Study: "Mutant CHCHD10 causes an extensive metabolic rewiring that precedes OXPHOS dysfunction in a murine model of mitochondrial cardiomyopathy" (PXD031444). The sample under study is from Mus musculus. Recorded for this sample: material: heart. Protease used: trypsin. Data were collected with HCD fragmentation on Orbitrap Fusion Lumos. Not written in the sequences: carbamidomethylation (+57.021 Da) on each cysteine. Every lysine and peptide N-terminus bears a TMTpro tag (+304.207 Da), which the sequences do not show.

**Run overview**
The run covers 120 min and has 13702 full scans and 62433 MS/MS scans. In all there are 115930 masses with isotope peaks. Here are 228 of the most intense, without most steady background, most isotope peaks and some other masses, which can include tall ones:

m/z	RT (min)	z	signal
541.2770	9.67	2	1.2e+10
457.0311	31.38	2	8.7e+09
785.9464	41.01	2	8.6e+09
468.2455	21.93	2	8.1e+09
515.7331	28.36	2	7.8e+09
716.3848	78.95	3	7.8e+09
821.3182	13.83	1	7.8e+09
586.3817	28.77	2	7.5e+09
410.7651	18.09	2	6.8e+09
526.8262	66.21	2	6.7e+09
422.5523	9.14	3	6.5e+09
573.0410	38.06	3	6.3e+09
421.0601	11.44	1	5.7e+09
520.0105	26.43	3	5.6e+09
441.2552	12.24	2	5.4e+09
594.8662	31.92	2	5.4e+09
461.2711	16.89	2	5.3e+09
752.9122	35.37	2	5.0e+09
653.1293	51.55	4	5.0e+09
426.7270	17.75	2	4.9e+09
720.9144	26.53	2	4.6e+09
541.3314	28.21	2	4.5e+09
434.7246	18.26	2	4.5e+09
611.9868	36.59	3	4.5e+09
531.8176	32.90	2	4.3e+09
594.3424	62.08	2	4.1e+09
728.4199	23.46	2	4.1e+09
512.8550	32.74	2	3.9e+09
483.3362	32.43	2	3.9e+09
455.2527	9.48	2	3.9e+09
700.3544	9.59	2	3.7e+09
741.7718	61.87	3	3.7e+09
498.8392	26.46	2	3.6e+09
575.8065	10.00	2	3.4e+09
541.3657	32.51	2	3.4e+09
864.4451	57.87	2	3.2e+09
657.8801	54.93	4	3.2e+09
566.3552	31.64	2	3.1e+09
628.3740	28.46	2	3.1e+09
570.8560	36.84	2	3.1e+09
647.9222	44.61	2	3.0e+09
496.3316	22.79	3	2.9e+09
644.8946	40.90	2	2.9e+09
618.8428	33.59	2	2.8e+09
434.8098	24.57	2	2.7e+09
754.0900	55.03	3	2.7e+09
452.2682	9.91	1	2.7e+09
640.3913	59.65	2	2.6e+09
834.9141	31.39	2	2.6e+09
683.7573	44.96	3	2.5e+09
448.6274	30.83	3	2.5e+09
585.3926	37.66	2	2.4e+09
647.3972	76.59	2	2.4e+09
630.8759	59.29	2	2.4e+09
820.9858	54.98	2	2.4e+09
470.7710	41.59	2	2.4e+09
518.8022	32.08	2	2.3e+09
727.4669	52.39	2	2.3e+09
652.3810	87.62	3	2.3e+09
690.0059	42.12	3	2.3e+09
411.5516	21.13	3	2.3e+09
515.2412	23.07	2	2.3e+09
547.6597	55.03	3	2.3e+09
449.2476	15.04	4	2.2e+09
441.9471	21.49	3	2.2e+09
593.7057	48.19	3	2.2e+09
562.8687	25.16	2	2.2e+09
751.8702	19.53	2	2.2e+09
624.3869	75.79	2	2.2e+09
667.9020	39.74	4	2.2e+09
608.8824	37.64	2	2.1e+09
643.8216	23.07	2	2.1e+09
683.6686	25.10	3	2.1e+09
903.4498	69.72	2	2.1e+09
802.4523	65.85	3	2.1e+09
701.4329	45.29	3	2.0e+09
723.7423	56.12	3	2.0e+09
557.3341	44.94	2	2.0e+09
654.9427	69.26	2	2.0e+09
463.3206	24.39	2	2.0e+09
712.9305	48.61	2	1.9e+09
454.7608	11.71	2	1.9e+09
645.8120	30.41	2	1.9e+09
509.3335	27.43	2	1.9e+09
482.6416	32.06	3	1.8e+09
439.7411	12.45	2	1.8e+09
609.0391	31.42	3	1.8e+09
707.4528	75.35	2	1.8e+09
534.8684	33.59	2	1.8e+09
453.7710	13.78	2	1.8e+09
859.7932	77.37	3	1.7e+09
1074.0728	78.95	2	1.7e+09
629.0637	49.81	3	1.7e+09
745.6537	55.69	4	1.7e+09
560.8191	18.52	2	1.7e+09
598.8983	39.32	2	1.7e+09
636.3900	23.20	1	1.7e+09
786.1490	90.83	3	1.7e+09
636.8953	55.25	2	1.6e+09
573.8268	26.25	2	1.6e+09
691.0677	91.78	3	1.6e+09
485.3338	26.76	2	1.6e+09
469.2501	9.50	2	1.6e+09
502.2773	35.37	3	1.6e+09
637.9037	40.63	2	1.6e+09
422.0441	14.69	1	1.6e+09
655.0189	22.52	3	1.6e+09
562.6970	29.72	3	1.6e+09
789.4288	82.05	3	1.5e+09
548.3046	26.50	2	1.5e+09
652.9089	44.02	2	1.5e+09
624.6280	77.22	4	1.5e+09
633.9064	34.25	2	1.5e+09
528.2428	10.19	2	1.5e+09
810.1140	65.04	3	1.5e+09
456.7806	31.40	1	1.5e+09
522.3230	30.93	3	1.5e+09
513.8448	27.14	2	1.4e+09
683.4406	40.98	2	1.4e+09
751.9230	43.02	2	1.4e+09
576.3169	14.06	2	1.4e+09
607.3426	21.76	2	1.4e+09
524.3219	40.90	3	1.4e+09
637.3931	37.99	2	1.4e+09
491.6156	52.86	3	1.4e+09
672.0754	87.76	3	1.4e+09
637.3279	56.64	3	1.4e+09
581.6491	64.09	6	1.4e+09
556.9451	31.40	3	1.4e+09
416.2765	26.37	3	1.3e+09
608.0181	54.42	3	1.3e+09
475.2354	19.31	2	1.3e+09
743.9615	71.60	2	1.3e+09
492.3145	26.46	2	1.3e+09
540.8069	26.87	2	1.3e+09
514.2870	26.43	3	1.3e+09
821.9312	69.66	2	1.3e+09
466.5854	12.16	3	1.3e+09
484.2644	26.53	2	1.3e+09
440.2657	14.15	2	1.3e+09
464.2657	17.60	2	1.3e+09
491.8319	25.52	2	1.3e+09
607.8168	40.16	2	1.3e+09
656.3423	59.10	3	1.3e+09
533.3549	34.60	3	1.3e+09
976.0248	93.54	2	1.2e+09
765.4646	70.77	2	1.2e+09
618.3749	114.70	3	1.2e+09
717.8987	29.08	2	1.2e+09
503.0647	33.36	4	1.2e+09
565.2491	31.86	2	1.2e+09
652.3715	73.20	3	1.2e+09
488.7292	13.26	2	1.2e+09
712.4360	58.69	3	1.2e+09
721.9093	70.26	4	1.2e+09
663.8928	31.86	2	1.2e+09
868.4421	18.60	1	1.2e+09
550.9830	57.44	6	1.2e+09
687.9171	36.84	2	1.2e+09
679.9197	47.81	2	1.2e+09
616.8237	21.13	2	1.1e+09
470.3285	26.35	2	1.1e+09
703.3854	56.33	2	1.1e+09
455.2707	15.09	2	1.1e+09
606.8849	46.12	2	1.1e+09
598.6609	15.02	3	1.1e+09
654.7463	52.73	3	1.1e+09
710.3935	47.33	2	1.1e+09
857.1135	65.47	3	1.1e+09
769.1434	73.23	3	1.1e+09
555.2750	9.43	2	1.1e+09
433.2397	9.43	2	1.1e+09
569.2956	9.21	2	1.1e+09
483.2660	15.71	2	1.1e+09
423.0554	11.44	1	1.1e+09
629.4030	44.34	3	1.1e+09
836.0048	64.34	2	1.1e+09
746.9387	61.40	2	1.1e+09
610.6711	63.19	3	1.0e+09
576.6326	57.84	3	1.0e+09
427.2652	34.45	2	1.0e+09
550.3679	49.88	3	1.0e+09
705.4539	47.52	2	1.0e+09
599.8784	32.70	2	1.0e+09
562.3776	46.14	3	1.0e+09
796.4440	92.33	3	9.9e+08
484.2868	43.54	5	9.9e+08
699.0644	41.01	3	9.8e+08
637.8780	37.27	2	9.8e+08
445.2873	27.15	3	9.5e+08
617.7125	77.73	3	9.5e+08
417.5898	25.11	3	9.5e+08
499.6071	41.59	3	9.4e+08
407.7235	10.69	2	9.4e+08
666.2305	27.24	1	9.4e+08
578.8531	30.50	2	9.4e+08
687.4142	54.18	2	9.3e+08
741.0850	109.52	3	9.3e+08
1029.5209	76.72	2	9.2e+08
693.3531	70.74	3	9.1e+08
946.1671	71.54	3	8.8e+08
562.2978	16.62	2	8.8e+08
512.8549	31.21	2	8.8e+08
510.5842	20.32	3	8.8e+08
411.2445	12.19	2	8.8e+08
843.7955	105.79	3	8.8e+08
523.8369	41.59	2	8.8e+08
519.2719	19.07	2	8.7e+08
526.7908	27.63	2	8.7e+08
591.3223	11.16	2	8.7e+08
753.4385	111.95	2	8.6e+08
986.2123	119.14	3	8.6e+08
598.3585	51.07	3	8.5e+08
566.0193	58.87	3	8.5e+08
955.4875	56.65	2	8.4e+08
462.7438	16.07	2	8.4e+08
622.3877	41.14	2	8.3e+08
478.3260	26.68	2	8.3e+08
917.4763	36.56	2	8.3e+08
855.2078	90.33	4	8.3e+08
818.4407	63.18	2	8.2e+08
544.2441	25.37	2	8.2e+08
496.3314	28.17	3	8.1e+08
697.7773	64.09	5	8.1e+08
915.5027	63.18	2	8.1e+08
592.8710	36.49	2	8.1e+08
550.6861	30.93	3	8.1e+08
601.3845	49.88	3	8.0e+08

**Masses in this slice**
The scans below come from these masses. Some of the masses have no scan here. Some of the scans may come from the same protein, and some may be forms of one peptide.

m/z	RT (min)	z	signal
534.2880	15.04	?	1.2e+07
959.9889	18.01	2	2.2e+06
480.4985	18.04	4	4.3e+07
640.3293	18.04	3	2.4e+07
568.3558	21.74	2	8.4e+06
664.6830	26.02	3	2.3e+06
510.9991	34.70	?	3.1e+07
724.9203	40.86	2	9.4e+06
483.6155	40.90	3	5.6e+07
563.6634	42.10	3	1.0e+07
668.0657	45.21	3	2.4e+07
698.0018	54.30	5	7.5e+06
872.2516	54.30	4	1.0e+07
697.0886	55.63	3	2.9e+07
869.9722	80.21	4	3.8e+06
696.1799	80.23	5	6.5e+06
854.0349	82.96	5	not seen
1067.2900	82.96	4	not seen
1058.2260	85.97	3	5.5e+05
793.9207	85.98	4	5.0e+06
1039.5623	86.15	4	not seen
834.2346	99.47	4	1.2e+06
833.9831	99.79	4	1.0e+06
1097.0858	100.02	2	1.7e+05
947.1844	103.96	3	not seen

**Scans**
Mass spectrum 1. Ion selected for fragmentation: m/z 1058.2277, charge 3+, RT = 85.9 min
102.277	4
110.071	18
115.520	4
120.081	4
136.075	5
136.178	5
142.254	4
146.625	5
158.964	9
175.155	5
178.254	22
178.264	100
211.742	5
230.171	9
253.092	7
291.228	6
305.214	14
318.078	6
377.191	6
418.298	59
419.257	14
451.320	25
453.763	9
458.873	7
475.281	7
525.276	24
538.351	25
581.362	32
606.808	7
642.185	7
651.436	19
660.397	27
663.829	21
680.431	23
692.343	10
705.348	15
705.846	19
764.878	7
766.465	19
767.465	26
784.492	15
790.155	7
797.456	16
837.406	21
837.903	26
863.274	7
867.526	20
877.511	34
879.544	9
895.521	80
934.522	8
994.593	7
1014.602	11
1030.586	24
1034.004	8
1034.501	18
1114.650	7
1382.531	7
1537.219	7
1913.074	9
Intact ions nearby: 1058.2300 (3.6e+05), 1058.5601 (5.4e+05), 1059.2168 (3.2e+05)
Possible identities:
#1 NLQHHDYNTYTFLDLNLDLSK (near certain)
Annotation: 451.32 y1+ | 538.35 y2+ | 651.44 y3+ | 766.47 y4+ | 879.54 y5+ | 419.26 b1+ | 660.40 b3+ | 797.46 b4+ | 934.52 b5+ | 525.28 b6++ | 606.81 b7++ | 663.83 b8++ | 1034.00 b14++ | 705.35 b9-H2O++ | 705.85 b9-NH3++ | 837.41 b11-H2O++ | 837.90 b11-NH3++ | 110.07 imm(H) | 120.08 imm(F) | 136.08 imm(Y) | 305.21 whole tag | 1034.50 b14++ isotope

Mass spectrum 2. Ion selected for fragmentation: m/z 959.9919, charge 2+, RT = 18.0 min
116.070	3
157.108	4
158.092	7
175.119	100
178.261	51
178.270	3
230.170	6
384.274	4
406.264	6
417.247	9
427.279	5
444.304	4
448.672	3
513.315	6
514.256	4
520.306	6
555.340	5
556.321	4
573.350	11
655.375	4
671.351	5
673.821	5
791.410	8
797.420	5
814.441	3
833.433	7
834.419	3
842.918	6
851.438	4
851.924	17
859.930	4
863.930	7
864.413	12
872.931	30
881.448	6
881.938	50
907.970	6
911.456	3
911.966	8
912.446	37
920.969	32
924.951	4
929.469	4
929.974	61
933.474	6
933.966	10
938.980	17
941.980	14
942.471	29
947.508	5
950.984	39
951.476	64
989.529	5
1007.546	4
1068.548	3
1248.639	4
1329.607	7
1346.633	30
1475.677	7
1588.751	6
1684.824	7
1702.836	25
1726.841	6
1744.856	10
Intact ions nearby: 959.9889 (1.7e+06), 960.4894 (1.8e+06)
Possible identities:
#1 TNYNDRYDEIRR (near certain)
Annotation: 175.12 y1+ | 444.30 y3+ | 573.35 y4+ | 851.44 y6+ | 1007.55 y7+ | 406.26 b1+ | 520.31 b2+ | 797.42 b4+ | 912.45 b5+ | 1068.55 b6+ | 1346.63 b8+ | 673.82 b8++ | 1475.68 b9+ | 1588.75 b10+ | 1744.86 b11+ | 872.93 b11++ | 157.11 y1-H2O+ | 158.09 y1-NH3+ | 427.28 y3-NH3+ | 555.34 y4-H2O+ | 556.32 y4-NH3+ | 671.35 y5-NH3+ | 833.43 y6-H2O+ | 834.42 y6-NH3+ | 989.53 y7-H2O+ | 1329.61 b8-NH3+ | 1726.84 b11-H2O+ | 863.93 b11-H2O++ | 864.41 b11-NH3++ | 655.38 a3+ | 950.98 precursor-H2O++ | 951.48 precursor-NH3++

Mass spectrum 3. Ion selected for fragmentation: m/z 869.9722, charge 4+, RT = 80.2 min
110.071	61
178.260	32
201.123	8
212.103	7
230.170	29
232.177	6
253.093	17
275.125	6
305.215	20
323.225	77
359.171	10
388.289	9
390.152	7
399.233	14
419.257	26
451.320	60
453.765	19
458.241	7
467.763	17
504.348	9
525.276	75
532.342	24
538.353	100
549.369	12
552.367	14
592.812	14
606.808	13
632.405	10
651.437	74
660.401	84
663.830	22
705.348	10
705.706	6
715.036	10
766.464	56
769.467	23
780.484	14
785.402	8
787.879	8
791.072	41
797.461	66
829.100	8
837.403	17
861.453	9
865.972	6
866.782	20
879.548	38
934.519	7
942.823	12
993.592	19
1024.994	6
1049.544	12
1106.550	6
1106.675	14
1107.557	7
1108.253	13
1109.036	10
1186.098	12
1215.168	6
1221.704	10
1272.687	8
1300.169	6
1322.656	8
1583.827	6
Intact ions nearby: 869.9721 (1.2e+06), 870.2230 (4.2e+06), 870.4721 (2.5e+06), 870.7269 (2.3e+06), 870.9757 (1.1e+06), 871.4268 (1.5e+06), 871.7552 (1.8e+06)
Possible identities:
#1 NLQHHDYNTYTFLDLNLDLSKFR at M+1 (likely)
Annotation: 419.26 b1+ | 532.34 b2+ | 660.40 b3+ | 797.46 b4+ | 399.23 b4++ | 934.52 b5+ | 467.76 b5++ | 1049.54 b6+ | 525.28 b6++ | 606.81 b7++ | 663.83 b8++ | 705.35 b9-H2O++ | 837.40 b11-H2O++ | 1024.99 b14-H2O++ | 504.35 a2+ | 632.41 a3+ | 769.47 a4+ | 390.15 internal-HHD | 110.07 imm(H) | 305.22 whole tag

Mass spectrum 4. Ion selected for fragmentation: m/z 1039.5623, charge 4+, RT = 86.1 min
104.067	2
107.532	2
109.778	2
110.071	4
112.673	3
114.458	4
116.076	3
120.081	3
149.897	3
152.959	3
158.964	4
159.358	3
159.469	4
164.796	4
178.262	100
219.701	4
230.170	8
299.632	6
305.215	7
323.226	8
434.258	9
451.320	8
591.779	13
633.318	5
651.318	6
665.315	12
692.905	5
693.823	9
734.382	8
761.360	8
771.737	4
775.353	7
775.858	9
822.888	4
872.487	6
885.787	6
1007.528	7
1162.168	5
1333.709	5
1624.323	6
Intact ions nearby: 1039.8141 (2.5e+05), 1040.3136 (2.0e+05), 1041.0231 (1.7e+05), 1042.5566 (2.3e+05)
Possible identities:
#1 EYHYGNNFGYIVAFKPFDGEEWKK (very likely)
Annotation: 451.32 y1+ | 692.91 y6++ | 872.49 y9++ | 1162.17 y11++ | 434.26 b1+ | 734.38 b3+ | 591.78 b7++ | 665.32 b8++ | 693.82 b9++ | 775.35 b10++ | 822.89 b11-H2O++ | 110.07 imm(H) | 120.08 imm(F) | 305.22 whole tag | 775.86 b10++ isotope

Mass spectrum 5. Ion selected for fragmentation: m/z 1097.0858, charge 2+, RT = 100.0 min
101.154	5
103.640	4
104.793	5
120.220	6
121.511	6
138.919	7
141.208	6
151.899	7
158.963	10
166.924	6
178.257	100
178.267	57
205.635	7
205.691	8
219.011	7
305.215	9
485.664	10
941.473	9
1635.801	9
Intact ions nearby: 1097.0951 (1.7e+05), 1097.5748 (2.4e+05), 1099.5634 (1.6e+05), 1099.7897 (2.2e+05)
Possible identities: unassigned

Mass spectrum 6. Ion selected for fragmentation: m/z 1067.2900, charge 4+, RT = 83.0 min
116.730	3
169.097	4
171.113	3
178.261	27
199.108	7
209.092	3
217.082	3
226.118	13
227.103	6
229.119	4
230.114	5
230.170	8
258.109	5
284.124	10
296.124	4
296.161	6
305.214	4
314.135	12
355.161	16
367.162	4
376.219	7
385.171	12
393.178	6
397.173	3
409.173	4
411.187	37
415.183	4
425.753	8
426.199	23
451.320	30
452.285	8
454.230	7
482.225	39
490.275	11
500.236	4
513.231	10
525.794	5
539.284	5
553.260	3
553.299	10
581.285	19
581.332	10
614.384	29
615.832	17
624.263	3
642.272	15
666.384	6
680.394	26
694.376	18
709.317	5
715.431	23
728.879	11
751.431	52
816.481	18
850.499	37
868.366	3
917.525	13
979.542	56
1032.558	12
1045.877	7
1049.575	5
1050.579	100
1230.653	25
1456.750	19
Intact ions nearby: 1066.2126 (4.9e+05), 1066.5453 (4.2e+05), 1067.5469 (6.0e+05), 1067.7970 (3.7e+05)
Possible identities:
#1 FQ(+0.98)VAVEAPPTDAVLPQEAPADTQEPEPTDTTTYK (very likely)
Annotation: 451.32 y1+ | 614.38 y2+ | 715.43 y3+ | 816.48 y4+ | 917.53 y5+ | 1032.56 y6+ | 1230.65 y8+ | 615.83 y8++ | 1456.75 y10+ | 728.88 y10++ | 452.29 b1+ | 581.33 b2+ | 680.39 b3+ | 751.43 b4+ | 850.50 b5+ | 979.54 b6+ | 1050.58 b7+ | 169.10 internal-AP | 171.11 internal-VA | 199.11 internal-PT | 209.09 internal-EP-H2O | 217.08 internal-TD | 226.12 internal-PQ | 227.10 internal-EP | 229.12 internal-Q(+0.98)V | 230.11 internal-TQ | 258.11 internal-QE | 284.12 internal-PAD | 296.12 internal-PTD-H2O | 296.16 internal-PPT | 314.14 internal-PTD | 355.16 internal-PQE | 385.17 internal-PTDA | 411.19 internal-PPTD | 415.18 internal-PTDT | 426.20 internal-PQEA | 482.23 internal-PPTDA | 513.23 internal-PADTQ | 642.27 internal-PADTQE | 305.21 whole tag

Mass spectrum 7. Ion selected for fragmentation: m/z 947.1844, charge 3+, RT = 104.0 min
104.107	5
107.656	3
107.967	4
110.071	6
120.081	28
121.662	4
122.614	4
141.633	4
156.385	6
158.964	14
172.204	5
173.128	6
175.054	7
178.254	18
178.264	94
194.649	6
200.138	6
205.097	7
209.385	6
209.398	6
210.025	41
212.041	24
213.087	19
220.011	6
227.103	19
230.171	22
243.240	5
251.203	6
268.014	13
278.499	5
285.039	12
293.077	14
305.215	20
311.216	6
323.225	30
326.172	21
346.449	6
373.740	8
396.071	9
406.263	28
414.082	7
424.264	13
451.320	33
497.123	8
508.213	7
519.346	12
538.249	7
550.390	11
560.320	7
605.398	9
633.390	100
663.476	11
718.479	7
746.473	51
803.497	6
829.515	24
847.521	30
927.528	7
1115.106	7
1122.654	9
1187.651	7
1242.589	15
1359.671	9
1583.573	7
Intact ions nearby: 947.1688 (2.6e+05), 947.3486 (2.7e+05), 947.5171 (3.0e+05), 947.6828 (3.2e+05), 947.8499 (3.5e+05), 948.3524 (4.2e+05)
Possible identities: unknown

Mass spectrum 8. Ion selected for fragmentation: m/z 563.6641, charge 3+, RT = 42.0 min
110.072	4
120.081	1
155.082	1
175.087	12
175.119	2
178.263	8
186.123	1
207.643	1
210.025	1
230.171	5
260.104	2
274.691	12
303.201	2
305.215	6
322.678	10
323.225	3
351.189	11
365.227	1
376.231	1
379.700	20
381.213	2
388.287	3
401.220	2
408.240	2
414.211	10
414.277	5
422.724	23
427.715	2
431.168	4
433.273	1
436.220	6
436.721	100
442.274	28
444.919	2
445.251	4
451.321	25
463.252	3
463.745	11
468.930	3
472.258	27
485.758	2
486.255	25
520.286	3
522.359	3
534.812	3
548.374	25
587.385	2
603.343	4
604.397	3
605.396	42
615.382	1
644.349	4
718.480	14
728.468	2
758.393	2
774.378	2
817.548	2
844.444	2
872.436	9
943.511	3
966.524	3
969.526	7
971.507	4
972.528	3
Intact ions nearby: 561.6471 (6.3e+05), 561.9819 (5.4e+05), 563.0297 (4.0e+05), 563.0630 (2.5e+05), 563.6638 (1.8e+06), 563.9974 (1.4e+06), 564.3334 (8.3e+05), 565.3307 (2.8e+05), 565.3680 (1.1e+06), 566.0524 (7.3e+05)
Possible identities:
#1 HW(+15.99)GGNVLGPK (very likely)
Annotation: 451.32 y1+ | 548.37 y2+ | 274.69 y2++ | 605.40 y3+ | 303.20 y3++ | 718.48 y4+ | 817.55 y5+ | 442.27 b1+ | 644.35 b2+ | 322.68 b2++ | 351.19 b3++ | 758.39 b4+ | 379.70 b4++ | 872.44 b5+ | 436.72 b5++ | 971.51 b6+ | 486.26 b6++ | 587.39 y3-H2O+ | 427.72 b5-H2O++ | 414.28 a1+ | 844.44 a5+ | 943.51 a6+ | 155.08 internal-GP | 260.10 internal-W(+15.99)G | 431.17 internal-W(+15.99)GGN | 110.07 imm(H) | 305.22 whole tag

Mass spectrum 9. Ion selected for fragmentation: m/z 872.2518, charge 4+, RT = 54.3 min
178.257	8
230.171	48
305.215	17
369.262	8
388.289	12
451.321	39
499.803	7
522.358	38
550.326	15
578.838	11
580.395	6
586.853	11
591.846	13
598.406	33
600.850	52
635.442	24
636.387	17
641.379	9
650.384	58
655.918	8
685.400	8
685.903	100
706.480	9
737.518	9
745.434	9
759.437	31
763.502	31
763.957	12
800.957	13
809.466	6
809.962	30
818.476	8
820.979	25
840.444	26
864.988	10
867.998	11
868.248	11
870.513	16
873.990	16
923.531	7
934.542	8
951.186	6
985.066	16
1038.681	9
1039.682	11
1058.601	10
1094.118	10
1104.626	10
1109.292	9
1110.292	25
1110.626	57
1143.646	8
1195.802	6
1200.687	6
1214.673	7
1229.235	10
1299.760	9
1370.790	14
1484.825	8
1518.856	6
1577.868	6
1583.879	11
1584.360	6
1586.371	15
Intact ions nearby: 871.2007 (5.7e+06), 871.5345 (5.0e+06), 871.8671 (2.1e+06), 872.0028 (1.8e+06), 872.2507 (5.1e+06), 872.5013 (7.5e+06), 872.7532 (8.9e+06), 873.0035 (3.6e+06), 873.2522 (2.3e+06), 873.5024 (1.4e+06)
Possible identities:
#1 KTCTTVAFTQVNSEDKGALAK (near certain)
Annotation: 451.32 y1+ | 522.36 y2+ | 635.44 y3+ | 706.48 y4+ | 763.50 y5+ | 1195.80 y6+ | 598.41 y6++ | 655.92 y7++ | 763.96 y9++ | 820.98 y10++ | 870.51 y11++ | 934.54 y12++ | 985.07 y13++ | 1058.60 y14++ | 1094.12 y15++ | 1143.65 y16++ | 737.52 b1+ | 369.26 b1++ | 499.80 b3++ | 550.33 b4++ | 1200.69 b5+ | 600.85 b5++ | 1299.76 b6+ | 650.38 b6++ | 1370.79 b7+ | 685.90 b7++ | 759.44 b8++ | 809.96 b9++ | 873.99 b10++ | 923.53 b11++ | 951.19 b18+++ | 591.85 b5-H2O++ | 641.38 b6-H2O++ | 800.96 b9-H2O++ | 864.99 b10-H2O++ | 868.00 precursor-NH3++++ | 305.22 whole tag | 868.25 precursor-NH3++++ isotope

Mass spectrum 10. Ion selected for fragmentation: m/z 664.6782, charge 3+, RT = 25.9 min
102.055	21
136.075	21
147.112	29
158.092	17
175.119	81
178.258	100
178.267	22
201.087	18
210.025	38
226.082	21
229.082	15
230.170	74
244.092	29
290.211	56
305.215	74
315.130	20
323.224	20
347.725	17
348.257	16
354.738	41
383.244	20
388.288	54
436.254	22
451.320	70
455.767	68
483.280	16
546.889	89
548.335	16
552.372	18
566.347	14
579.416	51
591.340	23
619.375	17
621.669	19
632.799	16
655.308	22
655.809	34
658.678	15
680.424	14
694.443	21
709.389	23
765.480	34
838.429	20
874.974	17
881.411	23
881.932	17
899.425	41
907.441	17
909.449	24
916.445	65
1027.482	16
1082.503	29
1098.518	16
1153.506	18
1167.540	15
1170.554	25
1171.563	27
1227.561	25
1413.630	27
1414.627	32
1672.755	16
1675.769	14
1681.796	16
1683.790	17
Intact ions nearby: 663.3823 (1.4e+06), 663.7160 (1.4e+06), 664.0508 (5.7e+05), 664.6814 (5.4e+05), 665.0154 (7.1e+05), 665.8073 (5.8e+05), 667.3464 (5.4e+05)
Possible identities:
#1 MSSVEEDSDTKR (near certain)
Annotation: 175.12 y1+ | 354.74 y3++ | 455.77 y5++ | 436.25 b1+ | 709.39 b4+ | 838.43 b5+ | 1082.50 b7+ | 909.45 b11++ | 158.09 y1-NH3+ | 658.68 precursor-H2O+++ | 102.06 imm(E) | 305.22 whole tag

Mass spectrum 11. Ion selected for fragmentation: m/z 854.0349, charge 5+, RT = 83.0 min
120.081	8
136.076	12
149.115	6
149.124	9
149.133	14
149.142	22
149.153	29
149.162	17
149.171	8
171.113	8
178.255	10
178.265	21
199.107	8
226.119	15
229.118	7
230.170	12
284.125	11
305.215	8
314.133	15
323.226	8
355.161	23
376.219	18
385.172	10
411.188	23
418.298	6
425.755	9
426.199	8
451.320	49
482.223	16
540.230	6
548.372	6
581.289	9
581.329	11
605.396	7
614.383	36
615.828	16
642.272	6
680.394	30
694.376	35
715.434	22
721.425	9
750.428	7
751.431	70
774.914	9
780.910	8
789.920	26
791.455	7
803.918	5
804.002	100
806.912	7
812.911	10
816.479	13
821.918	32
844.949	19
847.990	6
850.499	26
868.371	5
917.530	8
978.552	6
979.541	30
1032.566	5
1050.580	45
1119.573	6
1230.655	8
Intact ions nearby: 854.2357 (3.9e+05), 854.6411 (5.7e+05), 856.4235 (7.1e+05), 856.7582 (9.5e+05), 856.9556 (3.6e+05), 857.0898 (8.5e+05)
Same neutral mass as scan 6, in a different charge state and at about the same time. Shared peaks include scan 6's b7+, y1+, y2+, y3+, y4+, y5+, y8+ and y8++.
Possible identities:
#1 FQ(+0.98)VAVEAPPTDAVLPQEAPADTQEPEPTDTTTYK (very likely)
Annotation: 451.32 y1+ | 614.38 y2+ | 715.43 y3+ | 816.48 y4+ | 917.53 y5+ | 1230.66 y8+ | 615.83 y8++ | 581.33 b2+ | 680.39 b3+ | 751.43 b4+ | 850.50 b5+ | 979.54 b6+ | 1050.58 b7+ | 284.13 internal-PAD | 314.13 internal-PTD | 355.16 internal-PQE | 385.17 internal-PTDA | 411.19 internal-PPTD | 426.20 internal-PQEA | 482.22 internal-PPTDA | 540.23 internal-PEPTD | 581.29 internal-PPTDAV | 642.27 internal-PADTQE | 120.08 imm(F) | 136.08 imm(Y) | 305.22 whole tag

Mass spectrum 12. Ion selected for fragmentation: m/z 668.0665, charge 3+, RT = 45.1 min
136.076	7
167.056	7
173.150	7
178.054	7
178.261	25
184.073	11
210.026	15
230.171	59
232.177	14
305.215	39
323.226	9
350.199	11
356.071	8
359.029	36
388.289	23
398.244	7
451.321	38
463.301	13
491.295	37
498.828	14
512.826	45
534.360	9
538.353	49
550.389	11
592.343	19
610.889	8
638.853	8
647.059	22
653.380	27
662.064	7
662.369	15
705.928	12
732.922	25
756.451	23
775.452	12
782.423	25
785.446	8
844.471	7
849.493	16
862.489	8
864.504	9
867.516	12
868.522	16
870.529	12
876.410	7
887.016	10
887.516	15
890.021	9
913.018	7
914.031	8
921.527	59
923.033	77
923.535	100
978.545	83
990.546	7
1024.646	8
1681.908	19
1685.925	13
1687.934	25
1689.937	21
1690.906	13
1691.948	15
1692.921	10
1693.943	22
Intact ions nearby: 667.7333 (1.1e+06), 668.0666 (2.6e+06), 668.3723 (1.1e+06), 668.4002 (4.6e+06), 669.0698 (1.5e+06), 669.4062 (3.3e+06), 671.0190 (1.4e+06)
Possible identities:
#1 WTKPVEDSK (near certain)
Annotation: 451.32 y1+ | 538.35 y2+ | 653.38 y3+ | 782.42 y4+ | 978.55 y6+ | 705.93 y7++ | 756.45 y8++ | 491.30 b1+ | 592.34 b2+ | 1024.65 b3+ | 512.83 b3++ | 610.89 b5++ | 732.92 b7++ | 463.30 a1+ | 662.06 precursor-H2O+++ | 305.22 whole tag

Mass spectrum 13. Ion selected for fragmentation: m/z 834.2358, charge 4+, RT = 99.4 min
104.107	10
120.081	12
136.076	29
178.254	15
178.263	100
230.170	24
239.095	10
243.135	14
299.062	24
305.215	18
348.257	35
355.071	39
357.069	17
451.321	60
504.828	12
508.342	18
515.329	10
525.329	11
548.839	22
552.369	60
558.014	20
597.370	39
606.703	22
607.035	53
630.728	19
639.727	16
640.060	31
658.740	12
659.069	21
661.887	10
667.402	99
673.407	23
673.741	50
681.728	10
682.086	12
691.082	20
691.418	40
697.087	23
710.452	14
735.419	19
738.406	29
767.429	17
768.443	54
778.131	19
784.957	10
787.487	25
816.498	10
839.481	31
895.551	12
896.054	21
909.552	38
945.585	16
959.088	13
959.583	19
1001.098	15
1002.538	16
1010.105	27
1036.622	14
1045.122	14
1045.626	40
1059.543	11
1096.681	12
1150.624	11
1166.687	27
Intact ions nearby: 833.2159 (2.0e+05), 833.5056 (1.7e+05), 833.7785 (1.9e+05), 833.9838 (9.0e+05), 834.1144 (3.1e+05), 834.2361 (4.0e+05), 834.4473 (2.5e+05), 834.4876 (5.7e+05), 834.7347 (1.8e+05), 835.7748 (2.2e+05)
Possible identities:
#1 RKDGLALGPGPFVTALEYATDTK at M+1 (near certain)
Annotation: 451.32 y1+ | 552.37 y2+ | 667.40 y3+ | 768.44 y4+ | 839.48 y5+ | 1002.54 y6+ | 504.83 b3++ | 710.45 b8++ | 787.49 b10++ | 525.33 b10+++ | 909.55 b12++ | 606.70 b12+++ | 959.09 b13++ | 639.73 b13+++ | 673.41 b14+++ | 1045.12 b15++ | 697.09 b15+++ | 1001.10 b14-NH3++ | 1036.62 b15-NH3++ | 120.08 imm(F) | 136.08 imm(Y) | 305.22 whole tag | 607.04 b12+++ isotope | 640.06 b13+++ isotope | 673.74 b14+++ isotope | 959.58 b13++ isotope | 1045.63 b15++ isotope

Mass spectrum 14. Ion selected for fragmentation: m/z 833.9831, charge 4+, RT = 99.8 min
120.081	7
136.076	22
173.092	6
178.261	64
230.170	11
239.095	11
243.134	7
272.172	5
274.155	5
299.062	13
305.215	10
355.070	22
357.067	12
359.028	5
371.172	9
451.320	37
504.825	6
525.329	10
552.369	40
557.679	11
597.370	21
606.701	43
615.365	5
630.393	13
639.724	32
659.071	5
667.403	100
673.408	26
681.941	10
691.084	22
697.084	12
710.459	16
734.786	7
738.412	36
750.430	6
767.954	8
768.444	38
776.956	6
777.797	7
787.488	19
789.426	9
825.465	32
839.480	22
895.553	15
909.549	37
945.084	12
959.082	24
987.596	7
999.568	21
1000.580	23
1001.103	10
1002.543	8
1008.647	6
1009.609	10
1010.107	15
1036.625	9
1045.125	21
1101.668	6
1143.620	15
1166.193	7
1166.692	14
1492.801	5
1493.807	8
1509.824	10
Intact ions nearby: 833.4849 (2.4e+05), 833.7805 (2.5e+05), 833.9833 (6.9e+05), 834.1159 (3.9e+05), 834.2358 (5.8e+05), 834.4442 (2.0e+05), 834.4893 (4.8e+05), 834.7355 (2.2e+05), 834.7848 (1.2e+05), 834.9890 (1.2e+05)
Possible identities:
#1 RKDGLALGPGPFVTALEYATDTK (near certain)
Annotation: 451.32 y1+ | 552.37 y2+ | 768.44 y4+ | 839.48 y5+ | 1002.54 y6+ | 1008.65 b3+ | 504.83 b3++ | 681.94 b7++ | 787.49 b10++ | 525.33 b10+++ | 557.68 b11+++ | 909.55 b12++ | 606.70 b12+++ | 959.08 b13++ | 639.72 b13+++ | 1009.61 b14++ | 673.41 b14+++ | 1045.13 b15++ | 697.08 b15+++ | 1101.67 b16++ | 734.79 b16+++ | 1166.19 b17++ | 777.80 b17+++ | 750.43 y4-H2O+ | 1001.10 b14-NH3++ | 173.09 internal-TA | 243.13 internal-LE | 120.08 imm(F) | 136.08 imm(Y) | 305.22 whole tag | 1010.11 b14++ isotope | 1166.69 b17++ isotope

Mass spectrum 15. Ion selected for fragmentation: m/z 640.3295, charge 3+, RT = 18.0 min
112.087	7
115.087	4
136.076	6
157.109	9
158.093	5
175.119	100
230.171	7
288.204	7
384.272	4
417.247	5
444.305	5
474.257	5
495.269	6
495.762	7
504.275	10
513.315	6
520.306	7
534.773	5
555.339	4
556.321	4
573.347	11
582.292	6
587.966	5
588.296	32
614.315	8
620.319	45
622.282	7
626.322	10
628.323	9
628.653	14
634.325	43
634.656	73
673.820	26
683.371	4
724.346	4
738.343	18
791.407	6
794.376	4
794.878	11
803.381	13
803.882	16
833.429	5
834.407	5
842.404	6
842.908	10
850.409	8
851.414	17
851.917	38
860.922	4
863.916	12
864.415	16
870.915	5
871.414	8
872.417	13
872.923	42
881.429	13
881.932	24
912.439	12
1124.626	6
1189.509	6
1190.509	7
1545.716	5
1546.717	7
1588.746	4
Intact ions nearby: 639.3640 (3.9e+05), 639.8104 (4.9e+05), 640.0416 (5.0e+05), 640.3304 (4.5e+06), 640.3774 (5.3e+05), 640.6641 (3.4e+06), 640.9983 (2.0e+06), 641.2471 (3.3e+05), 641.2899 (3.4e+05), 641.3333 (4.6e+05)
Same neutral mass as scan 2, in a different charge state and at about the same time. Recurring here: scan 2's b2+, b5+, b8++, b10+, y1+, y3+ and y4+.
Possible identities:
#1 TNYNDRYDEIRR (near certain)
Annotation: 175.12 y1+ | 444.31 y3+ | 573.35 y4+ | 504.28 y7++ | 520.31 b2+ | 683.37 b3+ | 912.44 b5+ | 534.77 b6++ | 673.82 b8++ | 738.34 b9++ | 1588.75 b10+ | 794.88 b10++ | 157.11 y1-H2O+ | 158.09 y1-NH3+ | 555.34 y4-H2O+ | 556.32 y4-NH3+ | 833.43 y6-H2O+ | 834.41 y6-NH3+ | 495.27 y7-H2O++ | 495.76 y7-NH3++ | 864.42 b11-NH3++ | 634.33 precursor-H2O+++ | 634.66 precursor-NH3+++ | 112.09 imm(R-NH3) | 136.08 imm(Y)

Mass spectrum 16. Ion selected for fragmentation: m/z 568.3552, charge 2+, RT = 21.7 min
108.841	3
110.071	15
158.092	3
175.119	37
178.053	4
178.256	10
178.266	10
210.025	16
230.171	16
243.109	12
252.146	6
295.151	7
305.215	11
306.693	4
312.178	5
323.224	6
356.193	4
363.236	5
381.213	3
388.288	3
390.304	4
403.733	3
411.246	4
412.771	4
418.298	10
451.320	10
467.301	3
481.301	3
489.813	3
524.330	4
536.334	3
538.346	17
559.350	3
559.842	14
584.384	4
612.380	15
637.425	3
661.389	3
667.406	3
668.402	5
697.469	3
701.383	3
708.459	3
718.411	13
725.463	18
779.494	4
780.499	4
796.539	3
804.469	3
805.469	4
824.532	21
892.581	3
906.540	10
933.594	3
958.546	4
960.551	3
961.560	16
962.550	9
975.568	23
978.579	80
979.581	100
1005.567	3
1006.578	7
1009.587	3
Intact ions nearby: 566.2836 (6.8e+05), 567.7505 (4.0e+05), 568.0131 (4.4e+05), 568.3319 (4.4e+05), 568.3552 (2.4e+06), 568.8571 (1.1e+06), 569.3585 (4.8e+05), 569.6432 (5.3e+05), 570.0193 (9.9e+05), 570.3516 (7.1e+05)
Possible identities:
#1 LGHLVHR (near certain)
Annotation: 175.12 y1+ | 312.18 y2+ | 411.25 y3+ | 524.33 y4+ | 661.39 y5+ | 718.41 y6+ | 418.30 b1+ | 612.38 b3+ | 725.46 b4+ | 363.24 b4++ | 824.53 b5+ | 412.77 b5++ | 481.30 b6++ | 158.09 y1-NH3+ | 295.15 y2-NH3+ | 701.38 y6-NH3+ | 390.30 a1+ | 584.38 a3+ | 697.47 a4+ | 796.54 a5+ | 559.35 precursor-H2O++ | 559.84 precursor-NH3++ | 110.07 imm(H) | 305.22 whole tag

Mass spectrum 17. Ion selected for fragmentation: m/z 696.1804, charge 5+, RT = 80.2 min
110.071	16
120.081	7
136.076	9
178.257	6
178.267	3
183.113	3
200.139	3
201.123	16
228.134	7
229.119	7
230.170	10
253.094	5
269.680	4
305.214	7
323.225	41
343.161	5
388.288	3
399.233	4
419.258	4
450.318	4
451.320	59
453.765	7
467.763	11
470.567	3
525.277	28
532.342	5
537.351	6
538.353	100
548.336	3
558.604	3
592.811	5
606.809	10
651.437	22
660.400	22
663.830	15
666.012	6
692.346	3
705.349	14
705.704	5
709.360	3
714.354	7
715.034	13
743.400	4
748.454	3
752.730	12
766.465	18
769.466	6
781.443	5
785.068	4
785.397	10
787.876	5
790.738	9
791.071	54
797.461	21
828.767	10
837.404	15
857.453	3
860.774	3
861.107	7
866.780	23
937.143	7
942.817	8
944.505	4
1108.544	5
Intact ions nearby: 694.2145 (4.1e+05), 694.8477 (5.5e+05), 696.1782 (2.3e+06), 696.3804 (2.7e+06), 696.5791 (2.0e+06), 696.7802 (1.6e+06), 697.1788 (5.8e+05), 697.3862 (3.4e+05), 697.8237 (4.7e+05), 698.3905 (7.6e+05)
Possible identities:
#1 NLQHHDYNTYTFLDLNLDLSKFR at M+1 (likely)
Annotation: 419.26 b1+ | 532.34 b2+ | 660.40 b3+ | 797.46 b4+ | 399.23 b4++ | 467.76 b5++ | 525.28 b6++ | 606.81 b7++ | 663.83 b8++ | 714.35 b9++ | 705.35 b9-H2O++ | 837.40 b11-H2O++ | 769.47 a4+ | 343.16 internal-DLN | 748.45 internal-DLSK | 110.07 imm(H) | 120.08 imm(F) | 136.08 imm(Y) | 305.21 whole tag

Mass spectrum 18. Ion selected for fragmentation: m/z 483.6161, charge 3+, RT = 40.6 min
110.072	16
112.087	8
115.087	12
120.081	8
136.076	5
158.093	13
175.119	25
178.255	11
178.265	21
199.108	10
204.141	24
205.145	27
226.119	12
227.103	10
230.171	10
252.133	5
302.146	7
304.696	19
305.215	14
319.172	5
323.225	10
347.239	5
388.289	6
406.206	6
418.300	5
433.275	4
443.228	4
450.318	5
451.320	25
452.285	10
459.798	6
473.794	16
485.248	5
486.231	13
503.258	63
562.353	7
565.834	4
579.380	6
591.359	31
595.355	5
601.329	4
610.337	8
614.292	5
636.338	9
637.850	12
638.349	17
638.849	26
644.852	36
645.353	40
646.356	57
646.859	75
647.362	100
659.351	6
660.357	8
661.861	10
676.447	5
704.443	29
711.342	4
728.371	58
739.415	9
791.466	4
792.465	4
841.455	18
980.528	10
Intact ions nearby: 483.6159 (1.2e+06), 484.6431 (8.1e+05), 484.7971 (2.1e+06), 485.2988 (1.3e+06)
Possible identities:
#1 FRLPQPSSGR (near certain)
Annotation: 175.12 y1+ | 319.17 y3+ | 406.21 y4+ | 503.26 y5+ | 252.13 y5++ | 728.37 y7+ | 841.46 y8+ | 452.29 b1+ | 304.70 b2++ | 473.79 b5++ | 565.83 b7++ | 158.09 y1-NH3+ | 302.15 y3-NH3+ | 485.25 y5-H2O+ | 486.23 y5-NH3+ | 614.29 y6-NH3+ | 711.34 y7-NH3+ | 980.53 y9-NH3+ | 591.36 b2-NH3+ | 704.44 b3-NH3+ | 112.09 imm(R-NH3) | 120.08 imm(F) | 305.22 whole tag

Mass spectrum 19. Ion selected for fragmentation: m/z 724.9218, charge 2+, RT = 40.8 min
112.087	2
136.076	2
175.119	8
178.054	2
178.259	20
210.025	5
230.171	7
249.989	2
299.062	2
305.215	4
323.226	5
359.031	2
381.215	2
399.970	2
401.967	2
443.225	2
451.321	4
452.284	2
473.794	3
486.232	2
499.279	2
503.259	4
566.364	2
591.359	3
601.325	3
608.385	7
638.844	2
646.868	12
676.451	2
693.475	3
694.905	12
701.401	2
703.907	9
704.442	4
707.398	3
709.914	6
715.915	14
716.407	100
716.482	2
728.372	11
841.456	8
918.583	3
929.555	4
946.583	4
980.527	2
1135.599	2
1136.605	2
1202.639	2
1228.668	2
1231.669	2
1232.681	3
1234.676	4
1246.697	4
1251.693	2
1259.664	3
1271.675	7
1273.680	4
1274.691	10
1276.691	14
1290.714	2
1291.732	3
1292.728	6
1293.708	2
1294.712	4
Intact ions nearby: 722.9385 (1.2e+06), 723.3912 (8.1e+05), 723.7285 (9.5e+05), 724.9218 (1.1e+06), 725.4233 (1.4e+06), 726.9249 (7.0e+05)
Same neutral mass as scan 18, at another charge and at about the same time. The peaks in common include that scan's b1+, b5++, y1+, y5+, y7+ and y8+.
Possible identities:
#1 FRLPQPSSGR (near certain)
Annotation: 175.12 y1+ | 503.26 y5+ | 728.37 y7+ | 841.46 y8+ | 499.28 y9++ | 452.28 b1+ | 608.39 b2+ | 946.58 b5+ | 473.79 b5++ | 486.23 y5-NH3+ | 980.53 y9-NH3+ | 591.36 b2-NH3+ | 704.44 b3-NH3+ | 929.56 b5-NH3+ | 693.48 a3+ | 918.58 a5+ | 715.92 precursor-H2O++ | 716.41 precursor-NH3++ | 112.09 imm(R-NH3) | 305.22 whole tag

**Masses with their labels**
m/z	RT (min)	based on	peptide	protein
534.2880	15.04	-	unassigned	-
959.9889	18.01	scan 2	TNYNDRYDEIRR	Rpl7a
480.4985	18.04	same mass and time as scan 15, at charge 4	TNYNDRYDEIRR	Rpl7a
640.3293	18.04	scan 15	TNYNDRYDEIRR	Rpl7a
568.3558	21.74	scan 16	LGHLVHR	Rpl7a
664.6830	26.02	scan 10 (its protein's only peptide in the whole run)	MSSVEEDSDTKR	Safb (rests on one peptide)
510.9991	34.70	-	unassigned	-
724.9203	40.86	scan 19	FRLPQPSSGR	Ndufv3
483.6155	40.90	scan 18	FRLPQPSSGR	Ndufv3
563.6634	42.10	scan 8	HW(+15.99)GGNVLGPK	Rpl7a
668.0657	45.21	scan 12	WTKPVEDSK	Ndufv3
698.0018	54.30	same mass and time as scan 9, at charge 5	KTCTTVAFTQVNSEDKGALAK	Rpl7a
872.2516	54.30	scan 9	KTCTTVAFTQVNSEDKGALAK	Rpl7a
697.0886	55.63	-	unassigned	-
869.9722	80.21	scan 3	NLQHHDYNTYTFLDLNLDLSKFR at M+1 (uncertain)	Ndufv3, if the peptide is right
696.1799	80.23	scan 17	NLQHHDYNTYTFLDLNLDLSKFR at M+1 (uncertain)	Ndufv3, if the peptide is right
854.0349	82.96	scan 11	FQ(+0.98)VAVEAPPTDAVLPQEAPADTQEPEPTDTTTYK	Ndufv3
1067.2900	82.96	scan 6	FQ(+0.98)VAVEAPPTDAVLPQEAPADTQEPEPTDTTTYK	Ndufv3
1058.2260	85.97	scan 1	NLQHHDYNTYTFLDLNLDLSK	Ndufv3
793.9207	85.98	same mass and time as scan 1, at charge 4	NLQHHDYNTYTFLDLNLDLSK	Ndufv3
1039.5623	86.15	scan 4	EYHYGNNFGYIVAFKPFDGEEWKK	Cntn1
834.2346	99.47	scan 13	RKDGLALGPGPFVTALEYATDTK at M+1	Hdhd2
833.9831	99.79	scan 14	RKDGLALGPGPFVTALEYATDTK	Hdhd2
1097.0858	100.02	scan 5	unassigned	-
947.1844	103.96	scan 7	unassigned	-

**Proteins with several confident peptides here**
- Scans 1, 6, 11, 12, 18 and 19: 4 peptides of NADH dehydrogenase (Ubiquinone) flavoprotein 3 (Ndufv3, Q91WP8). These scans cover residues 233-241 and 400-464 of its 469 residues. Scans 3 and 17 may belong here too.
- Scans 2, 8, 9, 15 and 16: 4 peptides of Large ribosomal subunit protein eL8 (Rpl7a, P12970). These scans cover residues 190-217 and 224-245 of its 266 residues.